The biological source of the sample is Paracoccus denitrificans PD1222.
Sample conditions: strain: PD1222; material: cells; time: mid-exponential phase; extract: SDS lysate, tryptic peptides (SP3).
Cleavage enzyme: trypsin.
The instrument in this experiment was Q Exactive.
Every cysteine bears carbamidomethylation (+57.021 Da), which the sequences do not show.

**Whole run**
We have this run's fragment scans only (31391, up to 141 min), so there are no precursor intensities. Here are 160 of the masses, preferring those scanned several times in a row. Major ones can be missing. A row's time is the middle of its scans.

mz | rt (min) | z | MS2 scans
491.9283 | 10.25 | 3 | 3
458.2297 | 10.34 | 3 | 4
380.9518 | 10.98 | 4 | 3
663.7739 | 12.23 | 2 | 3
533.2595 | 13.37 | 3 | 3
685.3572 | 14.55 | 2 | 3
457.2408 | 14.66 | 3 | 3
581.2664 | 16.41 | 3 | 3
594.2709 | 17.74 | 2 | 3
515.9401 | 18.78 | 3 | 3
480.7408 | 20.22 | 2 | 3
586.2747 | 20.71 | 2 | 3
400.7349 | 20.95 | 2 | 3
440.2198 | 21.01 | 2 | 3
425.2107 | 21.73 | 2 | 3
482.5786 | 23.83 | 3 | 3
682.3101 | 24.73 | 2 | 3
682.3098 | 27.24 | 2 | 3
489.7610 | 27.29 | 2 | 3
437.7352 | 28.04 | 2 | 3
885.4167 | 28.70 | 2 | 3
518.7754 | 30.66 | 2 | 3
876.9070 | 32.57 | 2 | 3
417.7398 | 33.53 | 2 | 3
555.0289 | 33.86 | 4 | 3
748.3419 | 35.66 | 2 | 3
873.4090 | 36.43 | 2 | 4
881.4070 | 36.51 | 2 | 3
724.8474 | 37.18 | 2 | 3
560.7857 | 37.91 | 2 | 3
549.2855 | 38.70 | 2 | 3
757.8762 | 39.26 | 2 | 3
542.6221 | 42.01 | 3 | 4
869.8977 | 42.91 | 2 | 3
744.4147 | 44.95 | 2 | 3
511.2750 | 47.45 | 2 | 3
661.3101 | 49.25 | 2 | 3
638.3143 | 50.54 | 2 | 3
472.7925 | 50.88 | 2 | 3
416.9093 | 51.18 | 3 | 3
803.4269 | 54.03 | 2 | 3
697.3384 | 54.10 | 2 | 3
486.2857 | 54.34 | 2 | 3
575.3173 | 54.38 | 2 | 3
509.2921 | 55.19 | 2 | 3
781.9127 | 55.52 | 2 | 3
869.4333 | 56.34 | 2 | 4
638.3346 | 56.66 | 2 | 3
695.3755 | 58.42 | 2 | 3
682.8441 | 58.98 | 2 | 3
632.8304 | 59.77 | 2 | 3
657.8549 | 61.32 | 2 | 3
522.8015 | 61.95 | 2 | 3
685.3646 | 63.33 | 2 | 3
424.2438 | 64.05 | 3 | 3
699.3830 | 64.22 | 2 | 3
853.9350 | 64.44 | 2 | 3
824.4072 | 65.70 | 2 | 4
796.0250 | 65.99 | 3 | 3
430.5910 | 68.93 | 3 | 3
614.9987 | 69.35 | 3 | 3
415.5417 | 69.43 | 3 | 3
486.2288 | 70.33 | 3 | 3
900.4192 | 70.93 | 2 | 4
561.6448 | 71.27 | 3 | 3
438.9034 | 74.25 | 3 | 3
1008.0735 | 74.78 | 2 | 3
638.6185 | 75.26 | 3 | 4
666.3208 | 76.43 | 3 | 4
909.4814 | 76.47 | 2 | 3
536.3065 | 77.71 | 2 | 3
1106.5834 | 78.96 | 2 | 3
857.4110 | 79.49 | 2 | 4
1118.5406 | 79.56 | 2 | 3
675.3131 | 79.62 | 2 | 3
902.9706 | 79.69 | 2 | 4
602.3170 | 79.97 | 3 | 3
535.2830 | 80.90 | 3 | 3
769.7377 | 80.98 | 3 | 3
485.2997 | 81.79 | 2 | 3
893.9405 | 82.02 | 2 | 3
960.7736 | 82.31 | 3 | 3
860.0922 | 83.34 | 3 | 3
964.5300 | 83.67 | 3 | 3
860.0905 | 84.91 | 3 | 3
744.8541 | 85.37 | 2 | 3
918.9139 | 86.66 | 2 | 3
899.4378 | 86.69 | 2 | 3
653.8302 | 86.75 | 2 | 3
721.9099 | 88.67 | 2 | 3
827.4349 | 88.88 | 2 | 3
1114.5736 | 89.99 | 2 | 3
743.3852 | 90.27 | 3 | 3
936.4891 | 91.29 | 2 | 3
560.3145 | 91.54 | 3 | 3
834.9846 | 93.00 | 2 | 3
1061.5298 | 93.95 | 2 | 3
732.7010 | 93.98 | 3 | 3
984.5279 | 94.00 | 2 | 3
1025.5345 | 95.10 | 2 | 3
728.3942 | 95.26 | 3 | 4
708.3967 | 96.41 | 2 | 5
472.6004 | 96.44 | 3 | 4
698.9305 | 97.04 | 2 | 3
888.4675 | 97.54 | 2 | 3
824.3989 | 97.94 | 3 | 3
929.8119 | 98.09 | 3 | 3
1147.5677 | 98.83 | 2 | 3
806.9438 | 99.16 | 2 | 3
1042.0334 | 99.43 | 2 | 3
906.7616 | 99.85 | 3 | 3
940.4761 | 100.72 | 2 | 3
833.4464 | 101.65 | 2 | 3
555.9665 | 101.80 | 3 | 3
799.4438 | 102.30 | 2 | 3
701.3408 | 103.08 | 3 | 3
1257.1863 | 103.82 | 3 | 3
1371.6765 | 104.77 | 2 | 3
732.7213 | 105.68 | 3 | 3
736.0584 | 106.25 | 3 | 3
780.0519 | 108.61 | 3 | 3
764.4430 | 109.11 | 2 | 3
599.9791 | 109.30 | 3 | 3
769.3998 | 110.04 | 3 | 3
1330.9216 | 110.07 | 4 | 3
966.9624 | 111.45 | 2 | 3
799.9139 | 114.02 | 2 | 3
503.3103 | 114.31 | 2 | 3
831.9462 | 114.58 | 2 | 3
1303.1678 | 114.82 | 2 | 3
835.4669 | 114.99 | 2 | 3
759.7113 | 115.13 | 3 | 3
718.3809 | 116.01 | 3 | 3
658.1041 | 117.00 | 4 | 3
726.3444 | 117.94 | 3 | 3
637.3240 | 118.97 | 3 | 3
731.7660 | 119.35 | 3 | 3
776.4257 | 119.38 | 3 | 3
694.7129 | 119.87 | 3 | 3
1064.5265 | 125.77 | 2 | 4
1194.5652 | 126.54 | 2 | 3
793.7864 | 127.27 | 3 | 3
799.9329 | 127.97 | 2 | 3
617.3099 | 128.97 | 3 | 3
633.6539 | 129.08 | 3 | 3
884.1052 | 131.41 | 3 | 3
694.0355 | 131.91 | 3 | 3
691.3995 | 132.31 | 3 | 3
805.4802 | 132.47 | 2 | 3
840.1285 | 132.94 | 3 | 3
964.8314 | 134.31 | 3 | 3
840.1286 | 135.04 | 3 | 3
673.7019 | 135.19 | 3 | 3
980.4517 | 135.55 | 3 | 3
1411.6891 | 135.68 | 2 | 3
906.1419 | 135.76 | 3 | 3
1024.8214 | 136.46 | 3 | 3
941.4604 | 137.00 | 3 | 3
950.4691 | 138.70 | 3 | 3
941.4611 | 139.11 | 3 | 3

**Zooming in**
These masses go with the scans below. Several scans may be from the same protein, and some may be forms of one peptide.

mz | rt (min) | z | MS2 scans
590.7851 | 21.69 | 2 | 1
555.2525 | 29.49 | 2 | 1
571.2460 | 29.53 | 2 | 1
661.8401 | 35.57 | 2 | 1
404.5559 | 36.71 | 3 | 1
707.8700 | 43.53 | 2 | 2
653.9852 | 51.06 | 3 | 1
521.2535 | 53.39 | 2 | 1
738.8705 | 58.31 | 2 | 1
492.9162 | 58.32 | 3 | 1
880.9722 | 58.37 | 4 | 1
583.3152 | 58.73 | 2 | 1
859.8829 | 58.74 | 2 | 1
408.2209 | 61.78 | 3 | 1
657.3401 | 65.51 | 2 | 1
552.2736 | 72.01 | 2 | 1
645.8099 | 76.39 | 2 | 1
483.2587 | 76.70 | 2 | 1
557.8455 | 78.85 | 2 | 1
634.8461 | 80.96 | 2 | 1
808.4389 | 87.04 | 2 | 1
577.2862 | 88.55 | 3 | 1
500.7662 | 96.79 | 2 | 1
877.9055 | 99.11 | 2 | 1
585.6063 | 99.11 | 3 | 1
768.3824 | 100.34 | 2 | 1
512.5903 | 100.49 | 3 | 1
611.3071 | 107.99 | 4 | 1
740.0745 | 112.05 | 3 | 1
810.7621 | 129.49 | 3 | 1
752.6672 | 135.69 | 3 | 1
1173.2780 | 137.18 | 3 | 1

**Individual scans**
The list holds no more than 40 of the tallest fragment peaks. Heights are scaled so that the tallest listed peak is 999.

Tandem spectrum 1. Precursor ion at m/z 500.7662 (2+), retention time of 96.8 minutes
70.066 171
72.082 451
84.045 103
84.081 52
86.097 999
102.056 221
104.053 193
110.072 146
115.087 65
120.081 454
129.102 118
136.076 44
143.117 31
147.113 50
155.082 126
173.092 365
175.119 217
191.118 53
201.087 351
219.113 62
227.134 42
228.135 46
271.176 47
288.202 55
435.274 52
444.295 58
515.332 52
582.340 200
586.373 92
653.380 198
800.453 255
What it could be:
  AEFAFFLR, 99%
Protein: site-specific DNA-methyltransferase (adenine-specific) (Pden_1525, A1B281)
Fragment ions: 84.045 immonium E-H2O, 86.097 immonium L/I, 102.056 immonium E, 120.081 immonium F, 173.092 a2, 175.119 y1, 191.118 internal-FA-CO, 201.087 b2, 219.113 internal-FA, 271.176 y2-NH3, 288.202 y2, 435.274 y3, 582.340 y4, 653.380 y5, 800.453 y6

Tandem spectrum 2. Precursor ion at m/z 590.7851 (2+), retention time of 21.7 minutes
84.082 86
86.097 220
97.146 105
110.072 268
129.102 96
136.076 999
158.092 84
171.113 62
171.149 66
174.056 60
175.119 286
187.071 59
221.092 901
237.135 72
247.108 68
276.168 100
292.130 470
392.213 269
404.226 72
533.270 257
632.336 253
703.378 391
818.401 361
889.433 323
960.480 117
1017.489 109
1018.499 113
What it could be:
  YGAADAVEQTR, 99%
Protein: Vitamin B12-dependent ribonucleotide reductase (Pden_0951, A1B0L8)
Fragment ions: 136.076 immonium Y, 158.092 y1-NH3, 171.113 internal-AV, 175.119 y1, 187.071 internal-AD, 221.092 b2, 276.168 y2, 292.130 b3, 404.226 y3, 533.270 y4, 632.336 y5, 703.378 y6, 818.401 y7, 889.433 y8, 960.480 y9, 1017.489 y10, 1018.499 y10 iso1

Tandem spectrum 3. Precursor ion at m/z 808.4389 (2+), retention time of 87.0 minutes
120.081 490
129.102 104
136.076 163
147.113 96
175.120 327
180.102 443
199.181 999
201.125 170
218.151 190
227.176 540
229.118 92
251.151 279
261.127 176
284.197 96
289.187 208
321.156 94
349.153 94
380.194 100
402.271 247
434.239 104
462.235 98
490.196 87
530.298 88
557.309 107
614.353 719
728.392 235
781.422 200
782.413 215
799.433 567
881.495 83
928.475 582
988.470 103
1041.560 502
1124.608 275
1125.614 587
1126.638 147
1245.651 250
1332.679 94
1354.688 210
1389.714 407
What it could be:
  LLGSGFLEANPDLAAK, 99%
Protein: site-specific DNA-methyltransferase (adenine-specific) (Pden_1525, A1B281)
Fragment ions: 120.081 immonium F, 129.102 y1-H2O, 147.113 y1, 199.181 a2, 201.125 y2-NH3, 218.151 y2, 227.176 b2, 229.118 internal-DL, 284.197 b3, 289.187 y3, 349.153 internal-GSGF, 402.271 y4, 557.309 b6-H2O, 614.353 y6, 728.392 y7, 781.422 y8-H2O, 782.413 y8-NH3, 799.433 y8, 928.475 y9, 1041.560 y10, 1245.651 y12, 1332.679 y13, 1389.714 y14

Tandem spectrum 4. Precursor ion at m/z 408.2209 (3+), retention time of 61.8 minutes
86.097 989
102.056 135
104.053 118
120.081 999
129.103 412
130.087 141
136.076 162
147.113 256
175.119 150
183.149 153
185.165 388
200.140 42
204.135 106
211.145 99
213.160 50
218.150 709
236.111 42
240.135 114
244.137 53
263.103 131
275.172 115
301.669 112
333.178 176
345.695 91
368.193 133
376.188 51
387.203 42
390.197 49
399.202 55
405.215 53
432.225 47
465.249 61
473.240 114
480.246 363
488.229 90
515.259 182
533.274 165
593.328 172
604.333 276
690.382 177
What it could be:
  EKGAFPLFDAK, 99%
Protein: Vitamin B12-dependent ribonucleotide reductase (Pden_0951, A1B0L8)
Fragment ions: 86.097 immonium L/I, 102.056 a1, 120.081 immonium F, 129.103 y1-H2O, 130.087 y1-NH3, 147.113 y1, 183.149 internal-PL-CO, 200.140 y2-H2O, 211.145 internal-PL, 218.150 y2, 240.135 b2-H2O, 263.103 internal-FD, 333.178 y3, 345.695 y6^2+, 368.193 b4-H2O, 376.188 internal-LFD, 473.240 internal-PLFD, 480.246 y4, 515.259 b5-H2O, 533.274 b5, 593.328 y5, 690.382 y6

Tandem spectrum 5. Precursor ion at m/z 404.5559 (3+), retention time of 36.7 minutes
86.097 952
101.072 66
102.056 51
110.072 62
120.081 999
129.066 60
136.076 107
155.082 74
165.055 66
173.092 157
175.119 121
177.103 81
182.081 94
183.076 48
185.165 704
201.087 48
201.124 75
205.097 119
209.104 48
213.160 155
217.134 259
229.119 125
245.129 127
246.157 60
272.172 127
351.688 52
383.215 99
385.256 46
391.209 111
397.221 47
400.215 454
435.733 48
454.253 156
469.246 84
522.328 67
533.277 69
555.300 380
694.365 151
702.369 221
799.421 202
What it could be:
  LVEAPFTAHAR, 99%
Protein: Vitamin B12-dependent ribonucleotide reductase (Pden_0951, A1B0L8)
Fragment ions: 86.097 immonium L/I, 102.056 immonium E, 110.072 immonium H, 120.081 immonium F, 155.082 internal-TA-H2O, 173.092 internal-TA, 175.119 y1, 183.076 internal-EA-H2O, 185.165 a2, 201.087 internal-EA, 201.124 internal-VE-CO, 209.104 internal-AH, 213.160 b2, 217.134 internal-PF-CO, 229.119 internal-VE, 245.129 internal-PF, 246.157 y2, 351.688 y6^2+, 383.215 y3, 391.209 y7-H2O^2+, 400.215 y7^2+, 435.733 y8^2+, 454.253 y4, 555.300 y5, 702.369 y6, 799.421 y7

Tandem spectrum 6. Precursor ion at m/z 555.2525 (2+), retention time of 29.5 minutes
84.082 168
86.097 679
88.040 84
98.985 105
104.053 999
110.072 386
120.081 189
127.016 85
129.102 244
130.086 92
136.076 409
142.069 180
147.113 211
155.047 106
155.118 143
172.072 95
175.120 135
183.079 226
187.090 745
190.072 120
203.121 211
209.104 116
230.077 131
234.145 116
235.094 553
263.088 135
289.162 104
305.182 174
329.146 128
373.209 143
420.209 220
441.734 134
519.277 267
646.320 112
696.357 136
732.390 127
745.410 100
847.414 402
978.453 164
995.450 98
What it could be:
  MMDNVVDASK, 99%
Protein: Vitamin B12-dependent ribonucleotide reductase (Pden_0951, A1B0L8)
Fragment ions: 84.082 immonium K-NH3, 88.040 immonium D, 104.053 immonium M, 129.102 y1-H2O, 130.086 y1-NH3, 147.113 y1, 234.145 y2, 235.094 a2, 263.088 b2, 305.182 y3, 329.146 internal-DNV, 420.209 y4, 519.277 y5, 732.390 y7, 847.414 y8, 978.453 y9

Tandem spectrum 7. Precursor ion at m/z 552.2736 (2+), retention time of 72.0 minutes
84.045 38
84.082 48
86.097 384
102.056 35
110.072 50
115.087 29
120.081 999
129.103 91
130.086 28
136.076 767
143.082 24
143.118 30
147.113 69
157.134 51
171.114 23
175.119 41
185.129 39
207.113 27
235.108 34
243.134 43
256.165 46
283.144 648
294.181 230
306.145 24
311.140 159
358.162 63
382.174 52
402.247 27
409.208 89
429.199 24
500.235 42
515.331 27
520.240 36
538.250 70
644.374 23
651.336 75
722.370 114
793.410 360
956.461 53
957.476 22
What it could be:
  FYAALEDFK, 99%
Protein: Vitamin B12-dependent ribonucleotide reductase (Pden_0951, A1B0L8)
Fragment ions: 84.045 immonium E-H2O, 84.082 immonium K-NH3, 86.097 immonium L/I, 102.056 immonium E, 115.087 internal-AA-CO, 120.081 immonium F, 129.103 y1-H2O, 130.086 y1-NH3, 136.076 immonium Y, 143.082 internal-AA, 147.113 y1, 157.134 internal-AL-CO, 185.129 internal-AL, 207.113 internal-YA-CO, 235.108 internal-YA, 243.134 internal-LE, 256.165 internal-AAL, 283.144 a2, 294.181 y2, 306.145 internal-YAA, 311.140 b2, 358.162 internal-LED, 382.174 b3, 409.208 y3, 429.199 internal-ALED, 520.240 y4-H2O, 538.250 y4, 651.336 y5, 722.370 y6, 793.410 y7

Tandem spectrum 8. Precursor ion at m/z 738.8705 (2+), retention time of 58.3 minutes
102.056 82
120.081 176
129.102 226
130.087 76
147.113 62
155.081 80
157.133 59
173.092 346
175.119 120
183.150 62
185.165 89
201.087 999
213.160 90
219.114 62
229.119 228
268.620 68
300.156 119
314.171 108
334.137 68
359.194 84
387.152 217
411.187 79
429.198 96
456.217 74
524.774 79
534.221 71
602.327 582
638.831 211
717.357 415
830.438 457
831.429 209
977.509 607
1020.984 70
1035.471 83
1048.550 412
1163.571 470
What it could be:
  AEIDAFLDSRPDK, 99%
Protein: Uncharacterized 14.7 kDa protein in nqo3 5'region (P29909)
Fragment ions: 102.056 immonium E, 120.081 immonium F, 129.102 y1-H2O, 130.087 y1-NH3, 147.113 y1, 173.092 a2, 201.087 b2, 219.114 internal-AF, 229.119 internal-ID, 300.156 internal-IDA, 314.171 b3, 359.194 y3, 411.187 b4-H2O, 429.198 b4, 456.217 internal-DSRP, 524.774 y9^2+, 602.327 y5, 638.831 y11^2+, 717.357 y6, 830.438 y7, 977.509 y8, 1048.550 y9, 1163.571 y10

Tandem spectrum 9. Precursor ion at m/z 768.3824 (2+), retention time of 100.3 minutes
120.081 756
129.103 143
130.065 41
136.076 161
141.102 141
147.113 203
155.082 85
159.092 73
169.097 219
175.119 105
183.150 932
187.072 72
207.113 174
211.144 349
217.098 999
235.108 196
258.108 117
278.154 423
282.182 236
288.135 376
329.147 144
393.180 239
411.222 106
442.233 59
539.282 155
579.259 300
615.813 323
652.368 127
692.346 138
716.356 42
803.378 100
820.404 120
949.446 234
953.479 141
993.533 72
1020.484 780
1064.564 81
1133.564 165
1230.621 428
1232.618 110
What it could be:
  FSAPIAEQIWDMK, 99%
Protein: Vitamin B12-dependent ribonucleotide reductase (Pden_0951, A1B0L8)
Fragment ions: 120.081 immonium F, 129.103 y1-H2O, 141.102 internal-AP-CO, 147.113 y1, 159.092 immonium W, 169.097 internal-AP, 183.150 internal-PI-CO, 207.113 a2, 211.144 internal-PI, 217.098 b2-H2O, 235.108 b2, 258.108 internal-EQ, 278.154 y2, 282.182 internal-API, 288.135 b3-H2O, 329.147 internal-AEQ, 393.180 y3, 411.222 internal-PIAE, 442.233 internal-IAEQ, 539.282 internal-PIAEQ, 579.259 y4, 615.813 y10^2+, 652.368 internal-PIAEQI, 692.346 y5, 716.356 b7, 803.378 y6-NH3, 820.404 y6, 949.446 y7, 1020.484 y8, 1133.564 y9, 1230.621 y10

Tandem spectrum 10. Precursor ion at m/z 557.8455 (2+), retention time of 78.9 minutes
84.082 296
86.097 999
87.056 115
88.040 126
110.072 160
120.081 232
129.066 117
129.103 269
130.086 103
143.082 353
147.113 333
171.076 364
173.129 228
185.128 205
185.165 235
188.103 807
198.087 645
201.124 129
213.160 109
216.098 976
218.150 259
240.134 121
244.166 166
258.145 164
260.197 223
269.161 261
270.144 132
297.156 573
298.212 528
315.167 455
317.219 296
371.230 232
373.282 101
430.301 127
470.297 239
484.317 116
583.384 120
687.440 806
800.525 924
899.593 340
What it could be:
  NTVIGSLLVAK, 99%
Protein: Uncharacterized 14.7 kDa protein in nqo3 5'region (P29909)
Fragment ions: 84.082 immonium K-NH3, 86.097 immonium L/I, 87.056 a1, 129.103 y1-H2O, 130.086 y1-NH3, 147.113 y1, 185.165 internal-VI-CO, 188.103 a2, 198.087 b2-H2O, 201.124 y2-NH3, 213.160 internal-VI, 216.098 b2, 218.150 y2, 240.134 internal-IGS-H2O, 258.145 internal-IGS, 297.156 b3-H2O, 315.167 b3, 317.219 y3, 371.230 internal-TVIG, 430.301 y4, 687.440 y7, 800.525 y8, 899.593 y9

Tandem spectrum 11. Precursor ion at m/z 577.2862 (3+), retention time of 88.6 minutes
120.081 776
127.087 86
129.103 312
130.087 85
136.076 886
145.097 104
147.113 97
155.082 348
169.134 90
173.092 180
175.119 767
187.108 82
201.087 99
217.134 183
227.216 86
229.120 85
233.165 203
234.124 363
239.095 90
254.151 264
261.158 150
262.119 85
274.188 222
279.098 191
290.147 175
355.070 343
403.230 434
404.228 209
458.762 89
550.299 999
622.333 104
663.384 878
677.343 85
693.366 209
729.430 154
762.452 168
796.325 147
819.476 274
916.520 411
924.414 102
What it could be:
  ATYDYAEPGVIFIDR, 99%
Protein: Vitamin B12-dependent ribonucleotide reductase (Pden_0951, A1B0L8)
Fragment ions: 120.081 immonium F, 136.076 immonium Y, 145.097 a2, 155.082 b2-H2O, 173.092 b2, 175.119 y1, 201.087 internal-AE, 229.120 internal-ID, 233.165 internal-IF-CO, 254.151 internal-PGV, 261.158 internal-IF, 279.098 internal-YD, 290.147 y2, 403.230 y3, 550.299 y4, 663.384 y5, 762.452 y6, 819.476 y7, 916.520 y8

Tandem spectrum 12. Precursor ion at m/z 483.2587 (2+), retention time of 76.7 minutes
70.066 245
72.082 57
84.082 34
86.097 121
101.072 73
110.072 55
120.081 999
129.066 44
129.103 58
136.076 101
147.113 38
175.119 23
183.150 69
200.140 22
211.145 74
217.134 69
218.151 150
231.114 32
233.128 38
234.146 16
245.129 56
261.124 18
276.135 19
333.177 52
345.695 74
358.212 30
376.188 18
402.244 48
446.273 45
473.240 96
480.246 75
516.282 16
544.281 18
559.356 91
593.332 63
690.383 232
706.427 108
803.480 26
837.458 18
Relative to scan 4, this peptide measures about 257.14 Da lighter. The peaks in common include that scan's y1, y2, y3, y4, y5, y6 and y6^2+. Shifted by that mass: that scan's b5 to 276.135 (b3 here).
What it could be:
  GAFPLFDAK, 99%
Protein: Vitamin B12-dependent ribonucleotide reductase (Pden_0951, A1B0L8)
Fragment ions: 70.066 immonium P, 84.082 immonium K-NH3, 86.097 immonium L/I, 101.072 a2, 120.081 immonium F, 129.066 b2, 129.103 y1-H2O, 147.113 y1, 183.150 internal-PL-CO, 200.140 y2-H2O, 211.145 internal-PL, 217.134 internal-FP-CO, 218.151 y2, 245.129 internal-FP, 276.135 b3, 333.177 y3, 345.695 y6^2+, 358.212 internal-FPL, 376.188 internal-LFD, 473.240 internal-PLFD, 480.246 y4, 544.281 internal-PLFDA, 593.332 y5, 690.383 y6, 837.458 y7
Further peaks fit a co-eluting peptide: YPFLASLR, charge 2, m/z 483.77; its peaks: 175.119 y1, 261.124 b2, 446.273 y4, 559.356 y5, 706.427 y6, 803.480 y7

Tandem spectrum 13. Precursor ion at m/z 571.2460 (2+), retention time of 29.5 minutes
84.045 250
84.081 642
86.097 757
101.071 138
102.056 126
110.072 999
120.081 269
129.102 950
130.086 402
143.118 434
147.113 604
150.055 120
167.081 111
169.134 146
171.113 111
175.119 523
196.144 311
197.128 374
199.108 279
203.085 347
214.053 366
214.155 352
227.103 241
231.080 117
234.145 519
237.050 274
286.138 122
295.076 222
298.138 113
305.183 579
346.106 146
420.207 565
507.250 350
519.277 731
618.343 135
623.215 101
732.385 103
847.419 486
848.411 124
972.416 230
Compared with scan 6, this peptide measures about 31.99 Da heavier. Shared peaks include that scan's y1, y2, y3, y4, y5, y7 and y8. Shifted by that mass: scan 6's b2 to 295.076.
What it could be:
  M(ox)M(ox)DNVVDASK, 99%
Protein: Vitamin B12-dependent ribonucleotide reductase (Pden_0951, A1B0L8)
Fragment ions: 84.081 immonium K-NH3, 129.102 y1-H2O, 130.086 y1-NH3, 147.113 y1, 231.080 b2-CH4SO, 234.145 y2, 286.138 internal-VDA, 295.076 b2, 305.183 y3, 346.106 b3-CH4SO, 420.207 y4, 519.277 y5, 618.343 y6, 623.215 b5, 732.385 y7, 847.419 y8

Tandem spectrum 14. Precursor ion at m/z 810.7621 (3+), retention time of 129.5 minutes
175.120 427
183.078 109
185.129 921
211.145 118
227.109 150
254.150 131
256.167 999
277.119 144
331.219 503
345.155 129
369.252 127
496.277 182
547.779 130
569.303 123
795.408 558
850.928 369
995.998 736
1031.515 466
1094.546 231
What it could be:
  LAALACLQPGLLDGFLMEADRR, 90%
Protein: site-specific DNA-methyltransferase (adenine-specific) (Pden_1525, A1B281)
Fragment ions: 175.120 y1, 185.129 b2, 256.167 b3, 331.219 y2, 369.252 b4, 496.277 internal-PGLLD, 547.779 y9^2+, 795.408 y14^2+, 850.928 y15-NH3^2+, 995.998 y17^2+, 1031.515 y18^2+, 1094.546 y9

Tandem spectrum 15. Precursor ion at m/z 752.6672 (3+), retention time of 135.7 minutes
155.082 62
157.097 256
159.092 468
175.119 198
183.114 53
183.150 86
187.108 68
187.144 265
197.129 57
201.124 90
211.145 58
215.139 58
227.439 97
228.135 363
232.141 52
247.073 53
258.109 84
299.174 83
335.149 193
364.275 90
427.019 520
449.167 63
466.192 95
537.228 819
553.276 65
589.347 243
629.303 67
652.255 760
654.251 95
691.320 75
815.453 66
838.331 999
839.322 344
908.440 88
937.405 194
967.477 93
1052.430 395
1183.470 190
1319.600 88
What it could be:
  GVAADASGPLSFMDVWDAMCR, 99%
Protein: Vitamin B12-dependent ribonucleotide reductase (Pden_0951, A1B0L8)
Fragment ions: 155.082 internal-GP, 157.097 b2, 159.092 immonium W, 175.119 y1, 183.114 internal-LS-H2O, 183.150 internal-PL-CO, 201.124 internal-LS, 211.145 internal-PL, 228.135 b3, 247.073 internal-MD, 258.109 internal-AAD, 299.174 b4, 335.149 y2, 449.167 y3-NH3, 466.192 y3, 537.228 y4, 652.255 y5, 838.331 y6, 937.405 y7, 1052.430 y8, 1183.470 y9, 1319.600 b14

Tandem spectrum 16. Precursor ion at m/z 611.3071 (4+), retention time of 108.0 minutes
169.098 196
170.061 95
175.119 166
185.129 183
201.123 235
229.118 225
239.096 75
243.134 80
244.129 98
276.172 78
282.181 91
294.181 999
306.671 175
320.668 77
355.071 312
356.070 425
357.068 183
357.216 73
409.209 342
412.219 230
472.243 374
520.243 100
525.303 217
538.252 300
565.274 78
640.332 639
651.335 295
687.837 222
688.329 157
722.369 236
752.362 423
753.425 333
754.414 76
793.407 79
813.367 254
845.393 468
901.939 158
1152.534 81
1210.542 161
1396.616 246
Compared with scan 7, the neutral mass is about 1338.67 Da heavier. Shared peaks include scan 7's y2, y3, y4, y5, y6 and y7.
What it could be:
  VEKDPALWEDRFYAALEDFK, 99%
Protein: Vitamin B12-dependent ribonucleotide reductase (Pden_0951, A1B0L8)
Fragment ions: 169.098 internal-PA, 185.129 internal-AL, 201.123 a2, 229.118 b2, 243.134 internal-LE, 244.129 internal-KD, 276.172 y2-H2O, 282.181 internal-PAL, 294.181 y2, 320.668 b6^2+, 357.216 b3, 409.209 y3, 412.219 internal-KDPA, 472.243 b4, 520.243 y4-H2O, 538.252 y4, 640.332 b6, 651.335 y5, 687.837 y11^2+, 722.369 y6, 752.362 y12^2+, 753.425 b7, 793.407 y7, 845.393 y13^2+, 901.939 y14^2+

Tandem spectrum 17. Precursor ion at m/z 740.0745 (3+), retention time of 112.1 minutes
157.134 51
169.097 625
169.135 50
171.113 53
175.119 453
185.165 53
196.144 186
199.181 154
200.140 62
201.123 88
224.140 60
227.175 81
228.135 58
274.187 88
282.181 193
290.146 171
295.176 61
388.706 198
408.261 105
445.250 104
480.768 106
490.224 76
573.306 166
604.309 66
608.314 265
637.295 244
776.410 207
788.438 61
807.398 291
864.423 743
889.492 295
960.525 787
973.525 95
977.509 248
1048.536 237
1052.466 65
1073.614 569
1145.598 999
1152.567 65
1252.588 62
What it could be:
  ALTHGQPALALPALGGLFAEDR, 99%
Protein: site-specific DNA-methyltransferase (adenine-specific) (Pden_1525, A1B281)
Fragment ions: 157.134 a2, 169.097 internal-PA, 171.113 internal-LG, 175.119 y1, 228.135 internal-LGG, 282.181 internal-PAL, 290.146 y2, 388.706 b8^2+, 445.250 b9^2+, 480.768 b10^2+, 490.224 y4, 573.306 y11^2+, 608.314 b6, 637.295 y5, 776.410 b8, 807.398 y7, 864.423 y8, 889.492 b9, 960.525 b10, 977.509 y9, 1048.536 y10, 1073.614 b11, 1145.598 y11

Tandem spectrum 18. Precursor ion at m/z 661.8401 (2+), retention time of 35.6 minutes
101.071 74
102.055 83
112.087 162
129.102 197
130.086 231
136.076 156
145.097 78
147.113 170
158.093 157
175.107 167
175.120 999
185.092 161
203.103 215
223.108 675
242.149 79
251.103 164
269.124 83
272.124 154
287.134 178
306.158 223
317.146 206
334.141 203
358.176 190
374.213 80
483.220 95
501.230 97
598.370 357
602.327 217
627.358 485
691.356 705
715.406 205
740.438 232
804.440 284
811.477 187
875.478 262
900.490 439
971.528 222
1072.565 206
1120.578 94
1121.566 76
What it could be:
  SYTAGQLEVQAR, 99%
Protein: Methyltransferase type 11 (Pden_3814, A1B8N6)
Fragment ions: 101.071 immonium Q, 102.055 immonium E, 112.087 immonium R-NH3, 136.076 immonium Y, 158.093 y1-NH3, 175.120 y1, 223.108 a2, 242.149 internal-QL, 251.103 b2, 334.141 b3-H2O, 374.213 y3, 602.327 y5, 715.406 y6, 900.490 y8, 971.528 y9, 1072.565 y10

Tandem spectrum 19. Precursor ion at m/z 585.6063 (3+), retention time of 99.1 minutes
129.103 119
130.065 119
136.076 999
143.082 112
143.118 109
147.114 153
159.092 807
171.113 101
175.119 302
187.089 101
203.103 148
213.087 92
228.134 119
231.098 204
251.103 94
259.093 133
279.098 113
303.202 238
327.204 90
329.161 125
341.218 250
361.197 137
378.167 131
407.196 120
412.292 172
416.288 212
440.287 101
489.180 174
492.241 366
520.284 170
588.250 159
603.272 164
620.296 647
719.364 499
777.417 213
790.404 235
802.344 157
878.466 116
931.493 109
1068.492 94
What it could be:
  TEEEVVDYAVQMWR, 99%
Protein: Vitamin B12-dependent ribonucleotide reductase (Pden_0951, A1B0L8)
Fragment ions: 136.076 immonium Y, 143.118 internal-AV-CO, 159.092 immonium W, 171.113 internal-AV, 175.119 y1, 203.103 a2, 213.087 b2-H2O, 228.134 internal-VQ, 231.098 b2, 251.103 internal-DY-CO, 259.093 internal-EE, 279.098 internal-DY, 361.197 y2, 378.167 internal-VDY, 489.180 b4, 492.241 y3, 588.250 b5, 603.272 y4-NH3, 620.296 y4, 719.364 y5, 790.404 y6, 802.344 b7, 1068.492 y8
Further peaks fit a co-eluting peptide: AAWVYDVATGTVLMEK, charge 3, m/z 585.30; its peaks: 143.082 b2, 147.114 y1, 329.161 b3, 407.196 y3, 777.417 y7, 878.466 y8

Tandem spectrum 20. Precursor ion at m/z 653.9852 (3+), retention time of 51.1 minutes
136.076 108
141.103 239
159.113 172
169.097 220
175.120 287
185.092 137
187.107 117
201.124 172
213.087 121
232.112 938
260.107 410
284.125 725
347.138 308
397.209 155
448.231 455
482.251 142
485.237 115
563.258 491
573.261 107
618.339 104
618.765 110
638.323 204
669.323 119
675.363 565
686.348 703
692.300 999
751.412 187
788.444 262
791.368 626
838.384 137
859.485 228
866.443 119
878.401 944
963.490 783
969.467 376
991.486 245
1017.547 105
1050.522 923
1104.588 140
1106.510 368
What it could be:
  LKDSGGQPADLSVEDSWR, 99%
Protein: Vitamin B12-dependent ribonucleotide reductase (Pden_0951, A1B0L8)
Fragment ions: 141.103 internal-PA-CO, 159.113 internal-SV-CO, 169.097 internal-PA, 175.120 y1, 187.107 internal-SV, 201.124 internal-LS, 284.125 internal-PAD, 397.209 internal-PADL, 448.231 y3, 485.237 b10^2+, 563.258 y4, 669.323 b7-NH3, 686.348 b7, 692.300 y5, 791.368 y6, 878.401 y7, 969.467 b10, 991.486 y8, 1106.510 y9

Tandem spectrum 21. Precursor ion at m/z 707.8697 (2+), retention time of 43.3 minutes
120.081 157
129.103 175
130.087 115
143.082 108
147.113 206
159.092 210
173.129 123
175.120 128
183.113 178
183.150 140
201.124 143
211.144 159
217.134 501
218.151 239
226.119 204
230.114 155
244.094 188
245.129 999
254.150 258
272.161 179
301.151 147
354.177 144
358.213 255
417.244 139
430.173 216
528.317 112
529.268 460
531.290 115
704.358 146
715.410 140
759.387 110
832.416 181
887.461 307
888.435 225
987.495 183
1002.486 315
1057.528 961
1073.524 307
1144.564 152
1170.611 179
What it could be:
  FPLPQQSAEAQAK, 99%
Protein: Vitamin B12-dependent ribonucleotide reductase (Pden_0951, A1B0L8)
Fragment ions: 120.081 immonium F, 129.103 y1-H2O, 130.087 y1-NH3, 147.113 y1, 183.150 internal-PL-CO, 201.124 y2-NH3, 211.144 internal-PL, 217.134 a2, 218.151 y2, 226.119 internal-PQ, 245.129 b2, 354.177 internal-PQQ, 358.213 b3, 417.244 y4, 529.268 y10^2+, 704.358 y7, 832.416 y8, 1057.528 y10, 1170.611 y11
Further peaks fit a co-eluting peptide: NEWVEACPNVAK, charge 2, m/z 708.83; its peaks: 244.094 b2, 430.173 b3, 528.317 y5, 759.387 y7, 987.495 y9

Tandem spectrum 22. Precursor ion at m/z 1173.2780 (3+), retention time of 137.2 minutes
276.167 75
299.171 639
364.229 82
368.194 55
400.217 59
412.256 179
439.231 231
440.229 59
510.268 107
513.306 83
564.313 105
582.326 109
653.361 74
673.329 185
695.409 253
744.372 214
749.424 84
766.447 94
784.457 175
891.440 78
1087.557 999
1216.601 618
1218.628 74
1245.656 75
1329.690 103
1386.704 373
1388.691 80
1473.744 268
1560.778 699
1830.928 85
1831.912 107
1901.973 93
What it could be:
  NALLTSIAPTGTISLYAGNVSSGIEPVFAYAYTR, 99%
Protein: Vitamin B12-dependent ribonucleotide reductase (Pden_0951, A1B0L8)
Fragment ions: 276.167 y2, 299.171 b3, 412.256 b4, 439.231 y3, 510.268 y4, 513.306 b5, 582.326 b6-H2O, 673.329 y5, 695.409 b7-H2O, 744.372 y6, 766.447 b8-H2O, 784.457 b8, 891.440 y7, 1087.557 y9, 1216.601 y10, 1329.690 y11, 1386.704 y12, 1473.744 y13, 1560.778 y14, 1830.928 y17

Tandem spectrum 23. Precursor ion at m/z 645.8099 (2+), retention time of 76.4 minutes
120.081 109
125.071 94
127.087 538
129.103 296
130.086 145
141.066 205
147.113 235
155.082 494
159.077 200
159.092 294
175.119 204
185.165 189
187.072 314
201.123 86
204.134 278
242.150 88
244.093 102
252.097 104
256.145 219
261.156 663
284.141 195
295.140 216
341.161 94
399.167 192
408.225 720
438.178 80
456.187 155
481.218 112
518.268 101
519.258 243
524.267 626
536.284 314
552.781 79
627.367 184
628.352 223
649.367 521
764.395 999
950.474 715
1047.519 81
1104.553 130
What it could be:
  ADGPWDLQFGGK, 99%
Protein: Vitamin B12-dependent ribonucleotide reductase (Pden_0951, A1B0L8)
Fragment ions: 120.081 immonium F, 127.087 internal-GP-CO, 129.103 y1-H2O, 130.086 y1-NH3, 147.113 y1, 155.082 internal-GP, 159.077 a2, 159.092 immonium W, 187.072 b2, 204.134 y2, 242.150 internal-LQ, 244.093 b3, 256.145 internal-PW-CO, 261.156 y3, 284.141 internal-PW, 341.161 internal-GPW, 399.167 internal-PWD, 408.225 y4, 456.187 internal-DGPW, 519.258 y5-NH3, 524.267 y9^2+, 536.284 y5, 552.781 y10^2+, 649.367 y6, 764.395 y7, 950.474 y8, 1047.519 y9, 1104.553 y10

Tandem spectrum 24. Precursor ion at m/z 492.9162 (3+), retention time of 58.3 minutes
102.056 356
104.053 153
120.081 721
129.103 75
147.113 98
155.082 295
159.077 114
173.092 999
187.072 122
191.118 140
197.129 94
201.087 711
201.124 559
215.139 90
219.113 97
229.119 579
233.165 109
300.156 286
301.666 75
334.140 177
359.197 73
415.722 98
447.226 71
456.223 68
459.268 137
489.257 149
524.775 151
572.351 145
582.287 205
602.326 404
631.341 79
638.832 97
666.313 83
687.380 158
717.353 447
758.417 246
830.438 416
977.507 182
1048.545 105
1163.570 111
The same neutral mass as scan 8, at another charge and at about the same time. The peaks in common include scan 8's y5, y6, y7, y8, y9, y9^2+, y10 and y11^2+.
What it could be:
  AEIDAFLDSRPDK, 99%
Protein: Uncharacterized 14.7 kDa protein in nqo3 5'region (P29909)
Fragment ions: 102.056 immonium E, 120.081 immonium F, 129.103 y1-H2O, 147.113 y1, 159.077 internal-DA-CO, 173.092 a2, 187.072 internal-DA, 191.118 internal-AF-CO, 201.087 b2, 201.124 internal-ID-CO, 219.113 internal-AF, 229.119 internal-ID, 300.156 internal-IDA, 301.666 y5^2+, 334.140 internal-DAF, 359.197 y3, 415.722 y7^2+, 447.226 internal-IDAF, 456.223 internal-DSRP, 489.257 y8^2+, 524.775 y9^2+, 582.287 y10^2+, 602.326 y5, 638.832 y11^2+, 717.353 y6, 830.438 y7, 977.507 y8, 1048.545 y9, 1163.570 y10

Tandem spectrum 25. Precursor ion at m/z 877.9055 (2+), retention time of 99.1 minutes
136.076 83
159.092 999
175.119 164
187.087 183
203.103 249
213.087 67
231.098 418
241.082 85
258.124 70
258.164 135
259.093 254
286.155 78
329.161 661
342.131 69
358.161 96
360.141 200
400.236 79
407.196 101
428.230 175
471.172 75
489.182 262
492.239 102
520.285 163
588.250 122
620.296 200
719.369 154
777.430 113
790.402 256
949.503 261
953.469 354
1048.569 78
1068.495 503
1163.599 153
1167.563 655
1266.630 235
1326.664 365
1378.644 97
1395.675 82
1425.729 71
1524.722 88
The same neutral mass as scan 19, in a different charge state and at about the same time. The peaks in common include scan 19's b4, b5, y1, y3, y4, y5, y6 and y8.
What it could be:
  TEEEVVDYAVQMWR, 99%
Protein: Vitamin B12-dependent ribonucleotide reductase (Pden_0951, A1B0L8)
Fragment ions: 136.076 immonium Y, 159.092 immonium W, 175.119 y1, 203.103 a2, 213.087 b2-H2O, 231.098 b2, 241.082 internal-EE-H2O, 259.093 internal-EE, 342.131 b3-H2O, 358.161 internal-EEV, 360.141 b3, 471.172 b4-H2O, 489.182 b4, 492.239 y3, 588.250 b5, 620.296 y4, 719.369 y5, 790.402 y6, 953.469 y7, 1068.495 y8, 1167.563 y9, 1266.630 y10, 1378.644 y11-NH3, 1395.675 y11, 1524.722 y12
Further peaks fit a co-eluting peptide: AAWVYDVATGTVLMEK, charge 2, m/z 877.44; its peaks: 329.161 b3, 407.196 y3, 428.230 b4, 520.285 y4, 949.503 y9, 1048.569 y10, 1163.599 y11, 1326.664 y12, 1425.729 y13

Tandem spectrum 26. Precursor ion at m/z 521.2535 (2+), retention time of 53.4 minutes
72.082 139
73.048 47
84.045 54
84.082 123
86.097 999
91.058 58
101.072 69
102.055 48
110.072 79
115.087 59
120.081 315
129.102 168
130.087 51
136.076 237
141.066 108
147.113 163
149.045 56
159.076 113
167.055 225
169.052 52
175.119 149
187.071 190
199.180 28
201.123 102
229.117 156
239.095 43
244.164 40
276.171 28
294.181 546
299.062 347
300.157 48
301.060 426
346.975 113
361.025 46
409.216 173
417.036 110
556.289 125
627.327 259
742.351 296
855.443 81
What it could be:
  ADLDAFYAR, 99%
Protein: site-specific DNA-methyltransferase (adenine-specific) (Pden_1525, A1B281)
Fragment ions: 86.097 immonium L/I, 120.081 immonium F, 136.076 immonium Y, 159.076 a2, 175.119 y1, 187.071 b2, 201.123 internal-DL-CO, 229.117 internal-DL, 300.157 b3, 409.216 y3, 556.289 y4, 627.327 y5, 742.351 y6, 855.443 y7

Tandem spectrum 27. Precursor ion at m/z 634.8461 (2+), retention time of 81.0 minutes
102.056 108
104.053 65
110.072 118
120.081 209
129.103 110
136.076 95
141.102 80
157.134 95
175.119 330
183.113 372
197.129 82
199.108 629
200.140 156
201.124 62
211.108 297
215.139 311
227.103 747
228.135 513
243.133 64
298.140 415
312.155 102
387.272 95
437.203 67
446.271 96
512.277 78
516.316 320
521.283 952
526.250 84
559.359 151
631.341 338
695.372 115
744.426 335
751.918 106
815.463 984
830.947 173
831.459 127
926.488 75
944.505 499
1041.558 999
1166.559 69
What it could be:
  LNPEALDELVR, 99%
Protein: Vitamin B12-dependent ribonucleotide reductase (Pden_0951, A1B0L8)
Fragment ions: 102.056 immonium E, 175.119 y1, 199.108 internal-PE-CO, 200.140 a2, 211.108 b2-NH3, 215.139 internal-EL-CO, 227.103 internal-PE, 228.135 b2, 243.133 internal-EL, 298.140 internal-PEA, 387.272 y3, 437.203 b4-NH3, 512.277 y9-H2O^2+, 516.316 y4, 521.283 y9^2+, 526.250 internal-PEALD, 631.341 y5, 744.426 y6, 815.463 y7, 926.488 y8-H2O, 944.505 y8, 1041.558 y9

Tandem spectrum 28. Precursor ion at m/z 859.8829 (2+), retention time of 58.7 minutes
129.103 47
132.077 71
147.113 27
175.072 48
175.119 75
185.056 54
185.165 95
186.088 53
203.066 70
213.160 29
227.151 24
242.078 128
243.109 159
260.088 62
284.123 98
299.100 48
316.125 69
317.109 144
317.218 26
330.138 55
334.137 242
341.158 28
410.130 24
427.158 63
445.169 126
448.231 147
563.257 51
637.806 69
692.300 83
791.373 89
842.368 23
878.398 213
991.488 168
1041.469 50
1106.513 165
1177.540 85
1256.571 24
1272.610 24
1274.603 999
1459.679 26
Against scan 20, the neutral mass is about 241.18 Da lighter. Recurring here: that scan's y1, y3, y4, y5, y6, y7, y8 and y9. Moved by the same mass: scan 20's b7 to 445.169 (b5 here).
What it could be:
  DSGGQPADLSVEDSWR, 99%
Protein: Vitamin B12-dependent ribonucleotide reductase (Pden_0951, A1B0L8)
Fragment ions: 175.072 a2, 175.119 y1, 185.056 b2-H2O, 186.088 internal-GQ, 203.066 b2, 242.078 b3-H2O, 243.109 internal-GGQ, 260.088 b3, 284.123 internal-PAD, 299.100 b4-H2O, 317.109 b4, 330.138 internal-SGGQ, 427.158 b5-H2O, 445.169 b5, 448.231 y3, 563.257 y4, 637.806 y11^2+, 692.300 y5, 791.373 y6, 878.398 y7, 991.488 y8, 1106.513 y9, 1177.540 y10, 1274.603 y11, 1459.679 y13

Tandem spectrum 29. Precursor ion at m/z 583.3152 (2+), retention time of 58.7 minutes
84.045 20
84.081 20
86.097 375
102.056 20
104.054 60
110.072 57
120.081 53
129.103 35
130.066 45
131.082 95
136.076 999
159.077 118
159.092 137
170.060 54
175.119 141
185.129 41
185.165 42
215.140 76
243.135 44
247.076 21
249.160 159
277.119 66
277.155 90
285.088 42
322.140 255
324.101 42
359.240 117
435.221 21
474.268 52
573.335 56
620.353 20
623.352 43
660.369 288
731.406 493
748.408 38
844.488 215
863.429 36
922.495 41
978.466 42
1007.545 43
What it could be:
  SAYLASVDLAR, 99%
Protein: Vitamin B12-dependent ribonucleotide reductase (Pden_0951, A1B0L8)
Fragment ions: 86.097 immonium L/I, 131.082 a2, 136.076 immonium Y, 159.077 b2, 175.119 y1, 185.129 internal-LA, 249.160 internal-YL-CO, 277.155 internal-YL, 322.140 b3, 359.240 y3, 435.221 b4, 474.268 y4, 573.335 y5, 660.369 y6, 731.406 y7, 844.488 y8, 1007.545 y9

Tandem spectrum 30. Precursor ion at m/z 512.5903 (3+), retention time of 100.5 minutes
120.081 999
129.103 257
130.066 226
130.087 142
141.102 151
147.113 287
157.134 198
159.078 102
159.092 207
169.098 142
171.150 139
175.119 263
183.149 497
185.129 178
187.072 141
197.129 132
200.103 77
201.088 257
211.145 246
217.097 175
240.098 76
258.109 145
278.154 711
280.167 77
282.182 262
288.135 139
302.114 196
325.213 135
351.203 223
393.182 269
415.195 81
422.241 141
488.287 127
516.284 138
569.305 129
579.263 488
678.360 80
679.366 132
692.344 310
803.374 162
The same neutral mass as scan 9, in a different charge state and at about the same time. Shared peaks include that scan's y1, y2, y3, y4 and y5.
What it could be:
  FSAPIAEQIWDMK, 99%
Protein: Vitamin B12-dependent ribonucleotide reductase (Pden_0951, A1B0L8)
Fragment ions: 120.081 immonium F, 129.103 y1-H2O, 130.087 y1-NH3, 141.102 internal-AP-CO, 147.113 y1, 157.134 internal-IA-CO, 159.078 internal-SA, 159.092 immonium W, 169.098 internal-AP, 183.149 internal-PI-CO, 185.129 internal-IA, 201.088 internal-AE, 211.145 internal-PI, 217.097 b2-H2O, 240.098 internal-EQ-H2O, 258.109 internal-EQ, 278.154 y2, 282.182 internal-API, 288.135 b3-H2O, 302.114 internal-WD, 393.182 y3, 488.287 a5, 516.284 b5, 569.305 b6-H2O, 579.263 y4, 692.344 y5, 803.374 y6-NH3

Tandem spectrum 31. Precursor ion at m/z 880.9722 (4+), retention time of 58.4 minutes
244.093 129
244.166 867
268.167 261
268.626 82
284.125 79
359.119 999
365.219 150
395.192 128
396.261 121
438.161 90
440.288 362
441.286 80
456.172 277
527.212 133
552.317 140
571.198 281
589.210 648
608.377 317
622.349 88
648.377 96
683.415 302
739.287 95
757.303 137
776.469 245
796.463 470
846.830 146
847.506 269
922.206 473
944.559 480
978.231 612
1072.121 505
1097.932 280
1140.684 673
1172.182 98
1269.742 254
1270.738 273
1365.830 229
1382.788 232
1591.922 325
What it could be:
  TEDGADPAPEPVAKPAVAAAAPEPKPVPAPAPAPVPK, 90%
Fragment ions: 244.093 internal-DGA, 244.166 y2, 268.167 internal-PVA, 284.125 internal-ADP, 359.119 internal-DGAD, 365.219 internal-PVPA, 395.192 internal-PAPE, 396.261 internal-PVAK, 440.288 y4, 456.172 b5-H2O, 571.198 b6-H2O, 589.210 b6, 608.377 y6, 648.377 internal-PEPKPV, 683.415 y14^2+, 739.287 b8-H2O, 757.303 b8, 776.469 y8, 796.463 y16^2+, 846.830 y27^3+, 847.506 y9, 922.206 y29^3+, 944.559 y10, 978.231 y31^3+, 1072.121 y23^2+, 1140.684 y12, 1269.742 y27^2+, 1365.830 y14, 1382.788 y29^2+, 1591.922 y16

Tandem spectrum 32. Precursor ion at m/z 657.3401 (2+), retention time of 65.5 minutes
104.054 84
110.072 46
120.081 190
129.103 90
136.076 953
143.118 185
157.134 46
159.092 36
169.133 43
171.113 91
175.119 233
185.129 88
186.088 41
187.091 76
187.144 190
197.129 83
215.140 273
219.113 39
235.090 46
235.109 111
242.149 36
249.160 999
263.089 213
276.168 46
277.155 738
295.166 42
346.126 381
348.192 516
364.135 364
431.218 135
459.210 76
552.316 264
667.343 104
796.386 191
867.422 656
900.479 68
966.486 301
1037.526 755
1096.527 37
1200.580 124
What it could be:
  IYAVAEDYLTR, 99%
Protein: Uncharacterized 14.7 kDa protein in nqo3 5'region (P29909)
Fragment ions: 136.076 immonium Y, 143.118 internal-AV-CO, 171.113 internal-AV, 175.119 y1, 187.144 internal-LT-CO, 197.129 internal-LT-H2O, 215.140 internal-LT, 235.109 internal-YA, 242.149 internal-AVA, 249.160 a2, 276.168 y2, 277.155 b2, 348.192 b3, 552.316 y4, 667.343 y5, 796.386 y6, 867.422 y7, 966.486 y8, 1037.526 y9

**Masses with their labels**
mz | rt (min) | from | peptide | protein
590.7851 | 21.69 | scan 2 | YGAADAVEQTR | Vitamin B12-dependent ribonucleotide reductase (A1B0L8)
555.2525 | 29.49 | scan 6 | MMDNVVDASK | Vitamin B12-dependent ribonucleotide reductase (A1B0L8)
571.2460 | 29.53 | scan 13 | M(ox)M(ox)DNVVDASK | Vitamin B12-dependent ribonucleotide reductase (A1B0L8)
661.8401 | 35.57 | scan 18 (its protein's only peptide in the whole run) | SYTAGQLEVQAR | Methyltransferase type 11 (A1B8N6) (rests on one peptide)
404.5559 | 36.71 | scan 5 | LVEAPFTAHAR | Vitamin B12-dependent ribonucleotide reductase (A1B0L8)
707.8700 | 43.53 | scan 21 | FPLPQQSAEAQAK | Vitamin B12-dependent ribonucleotide reductase (A1B0L8)
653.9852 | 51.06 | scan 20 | LKDSGGQPADLSVEDSWR | Vitamin B12-dependent ribonucleotide reductase (A1B0L8)
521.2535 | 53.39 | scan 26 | ADLDAFYAR | site-specific DNA-methyltransferase (adenine-specific) (A1B281)
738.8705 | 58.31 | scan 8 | AEIDAFLDSRPDK | Uncharacterized 14.7 kDa protein in nqo3 5'region (P29909)
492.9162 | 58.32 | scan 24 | AEIDAFLDSRPDK | Uncharacterized 14.7 kDa protein in nqo3 5'region (P29909)
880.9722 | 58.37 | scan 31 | TEDGADPAPEPVAKPAVAAAAPEPKPVPAPAPAPVPK | -
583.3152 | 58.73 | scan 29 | SAYLASVDLAR | Vitamin B12-dependent ribonucleotide reductase (A1B0L8)
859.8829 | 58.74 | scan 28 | DSGGQPADLSVEDSWR | Vitamin B12-dependent ribonucleotide reductase (A1B0L8)
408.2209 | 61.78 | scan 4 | EKGAFPLFDAK | Vitamin B12-dependent ribonucleotide reductase (A1B0L8)
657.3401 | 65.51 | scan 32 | IYAVAEDYLTR | Uncharacterized 14.7 kDa protein in nqo3 5'region (P29909)
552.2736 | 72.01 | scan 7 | FYAALEDFK | Vitamin B12-dependent ribonucleotide reductase (A1B0L8)
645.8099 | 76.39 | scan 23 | ADGPWDLQFGGK | Vitamin B12-dependent ribonucleotide reductase (A1B0L8)
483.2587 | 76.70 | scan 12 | GAFPLFDAK | Vitamin B12-dependent ribonucleotide reductase (A1B0L8)
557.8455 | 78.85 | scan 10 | NTVIGSLLVAK | Uncharacterized 14.7 kDa protein in nqo3 5'region (P29909)
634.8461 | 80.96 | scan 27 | LNPEALDELVR | Vitamin B12-dependent ribonucleotide reductase (A1B0L8)
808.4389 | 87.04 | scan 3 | LLGSGFLEANPDLAAK | site-specific DNA-methyltransferase (adenine-specific) (A1B281)
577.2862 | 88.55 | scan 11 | ATYDYAEPGVIFIDR | Vitamin B12-dependent ribonucleotide reductase (A1B0L8)
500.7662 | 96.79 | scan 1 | AEFAFFLR | site-specific DNA-methyltransferase (adenine-specific) (A1B281)
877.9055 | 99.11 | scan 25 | TEEEVVDYAVQMWR | Vitamin B12-dependent ribonucleotide reductase (A1B0L8)
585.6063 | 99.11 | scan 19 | TEEEVVDYAVQMWR | Vitamin B12-dependent ribonucleotide reductase (A1B0L8)
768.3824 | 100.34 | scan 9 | FSAPIAEQIWDMK | Vitamin B12-dependent ribonucleotide reductase (A1B0L8)
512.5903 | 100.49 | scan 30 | FSAPIAEQIWDMK | Vitamin B12-dependent ribonucleotide reductase (A1B0L8)
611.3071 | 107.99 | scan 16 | VEKDPALWEDRFYAALEDFK | Vitamin B12-dependent ribonucleotide reductase (A1B0L8)
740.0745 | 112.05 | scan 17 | ALTHGQPALALPALGGLFAEDR | site-specific DNA-methyltransferase (adenine-specific) (A1B281)
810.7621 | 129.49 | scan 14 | LAALACLQPGLLDGFLMEADRR | site-specific DNA-methyltransferase (adenine-specific) (A1B281)
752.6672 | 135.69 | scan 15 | GVAADASGPLSFMDVWDAMCR | Vitamin B12-dependent ribonucleotide reductase (A1B0L8)
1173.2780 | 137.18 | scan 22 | NALLTSIAPTGTISLYAGNVSSGIEPVFAYAYTR | Vitamin B12-dependent ribonucleotide reductase (A1B0L8)

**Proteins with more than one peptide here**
- Scans 1, 3, 14, 17 and 26: 5 peptides of site-specific DNA-methyltransferase (adenine-specific) (Pden_1525, A1B281). These scans cover residues 246-261, 343-364, 911-918, 1206-1214 and 1338-1359 of its 1459 residues.
- Scans 2, 4, 5, 6, 7, 9, 11, 12, 13, 15, 16, 19, 20, 21, 22, 23, 25, 27, 28, 29 and 30: 18 peptides of Vitamin B12-dependent ribonucleotide reductase (Pden_0951, A1B0L8). These scans cover residues 4-16, 19-36, 45-64, 132-152, 207-218, 235-249, 289-310, 315-337, 358-368, 377-398, 424-457 and 467-480 of its 754 residues.
- Scans 8, 10, 24 and 32: 3 peptides of Uncharacterized 14.7 kDa protein in nqo3 5'region (P29909). These scans cover residues 75-87, 90-100 and 122-132 of its 132 residues.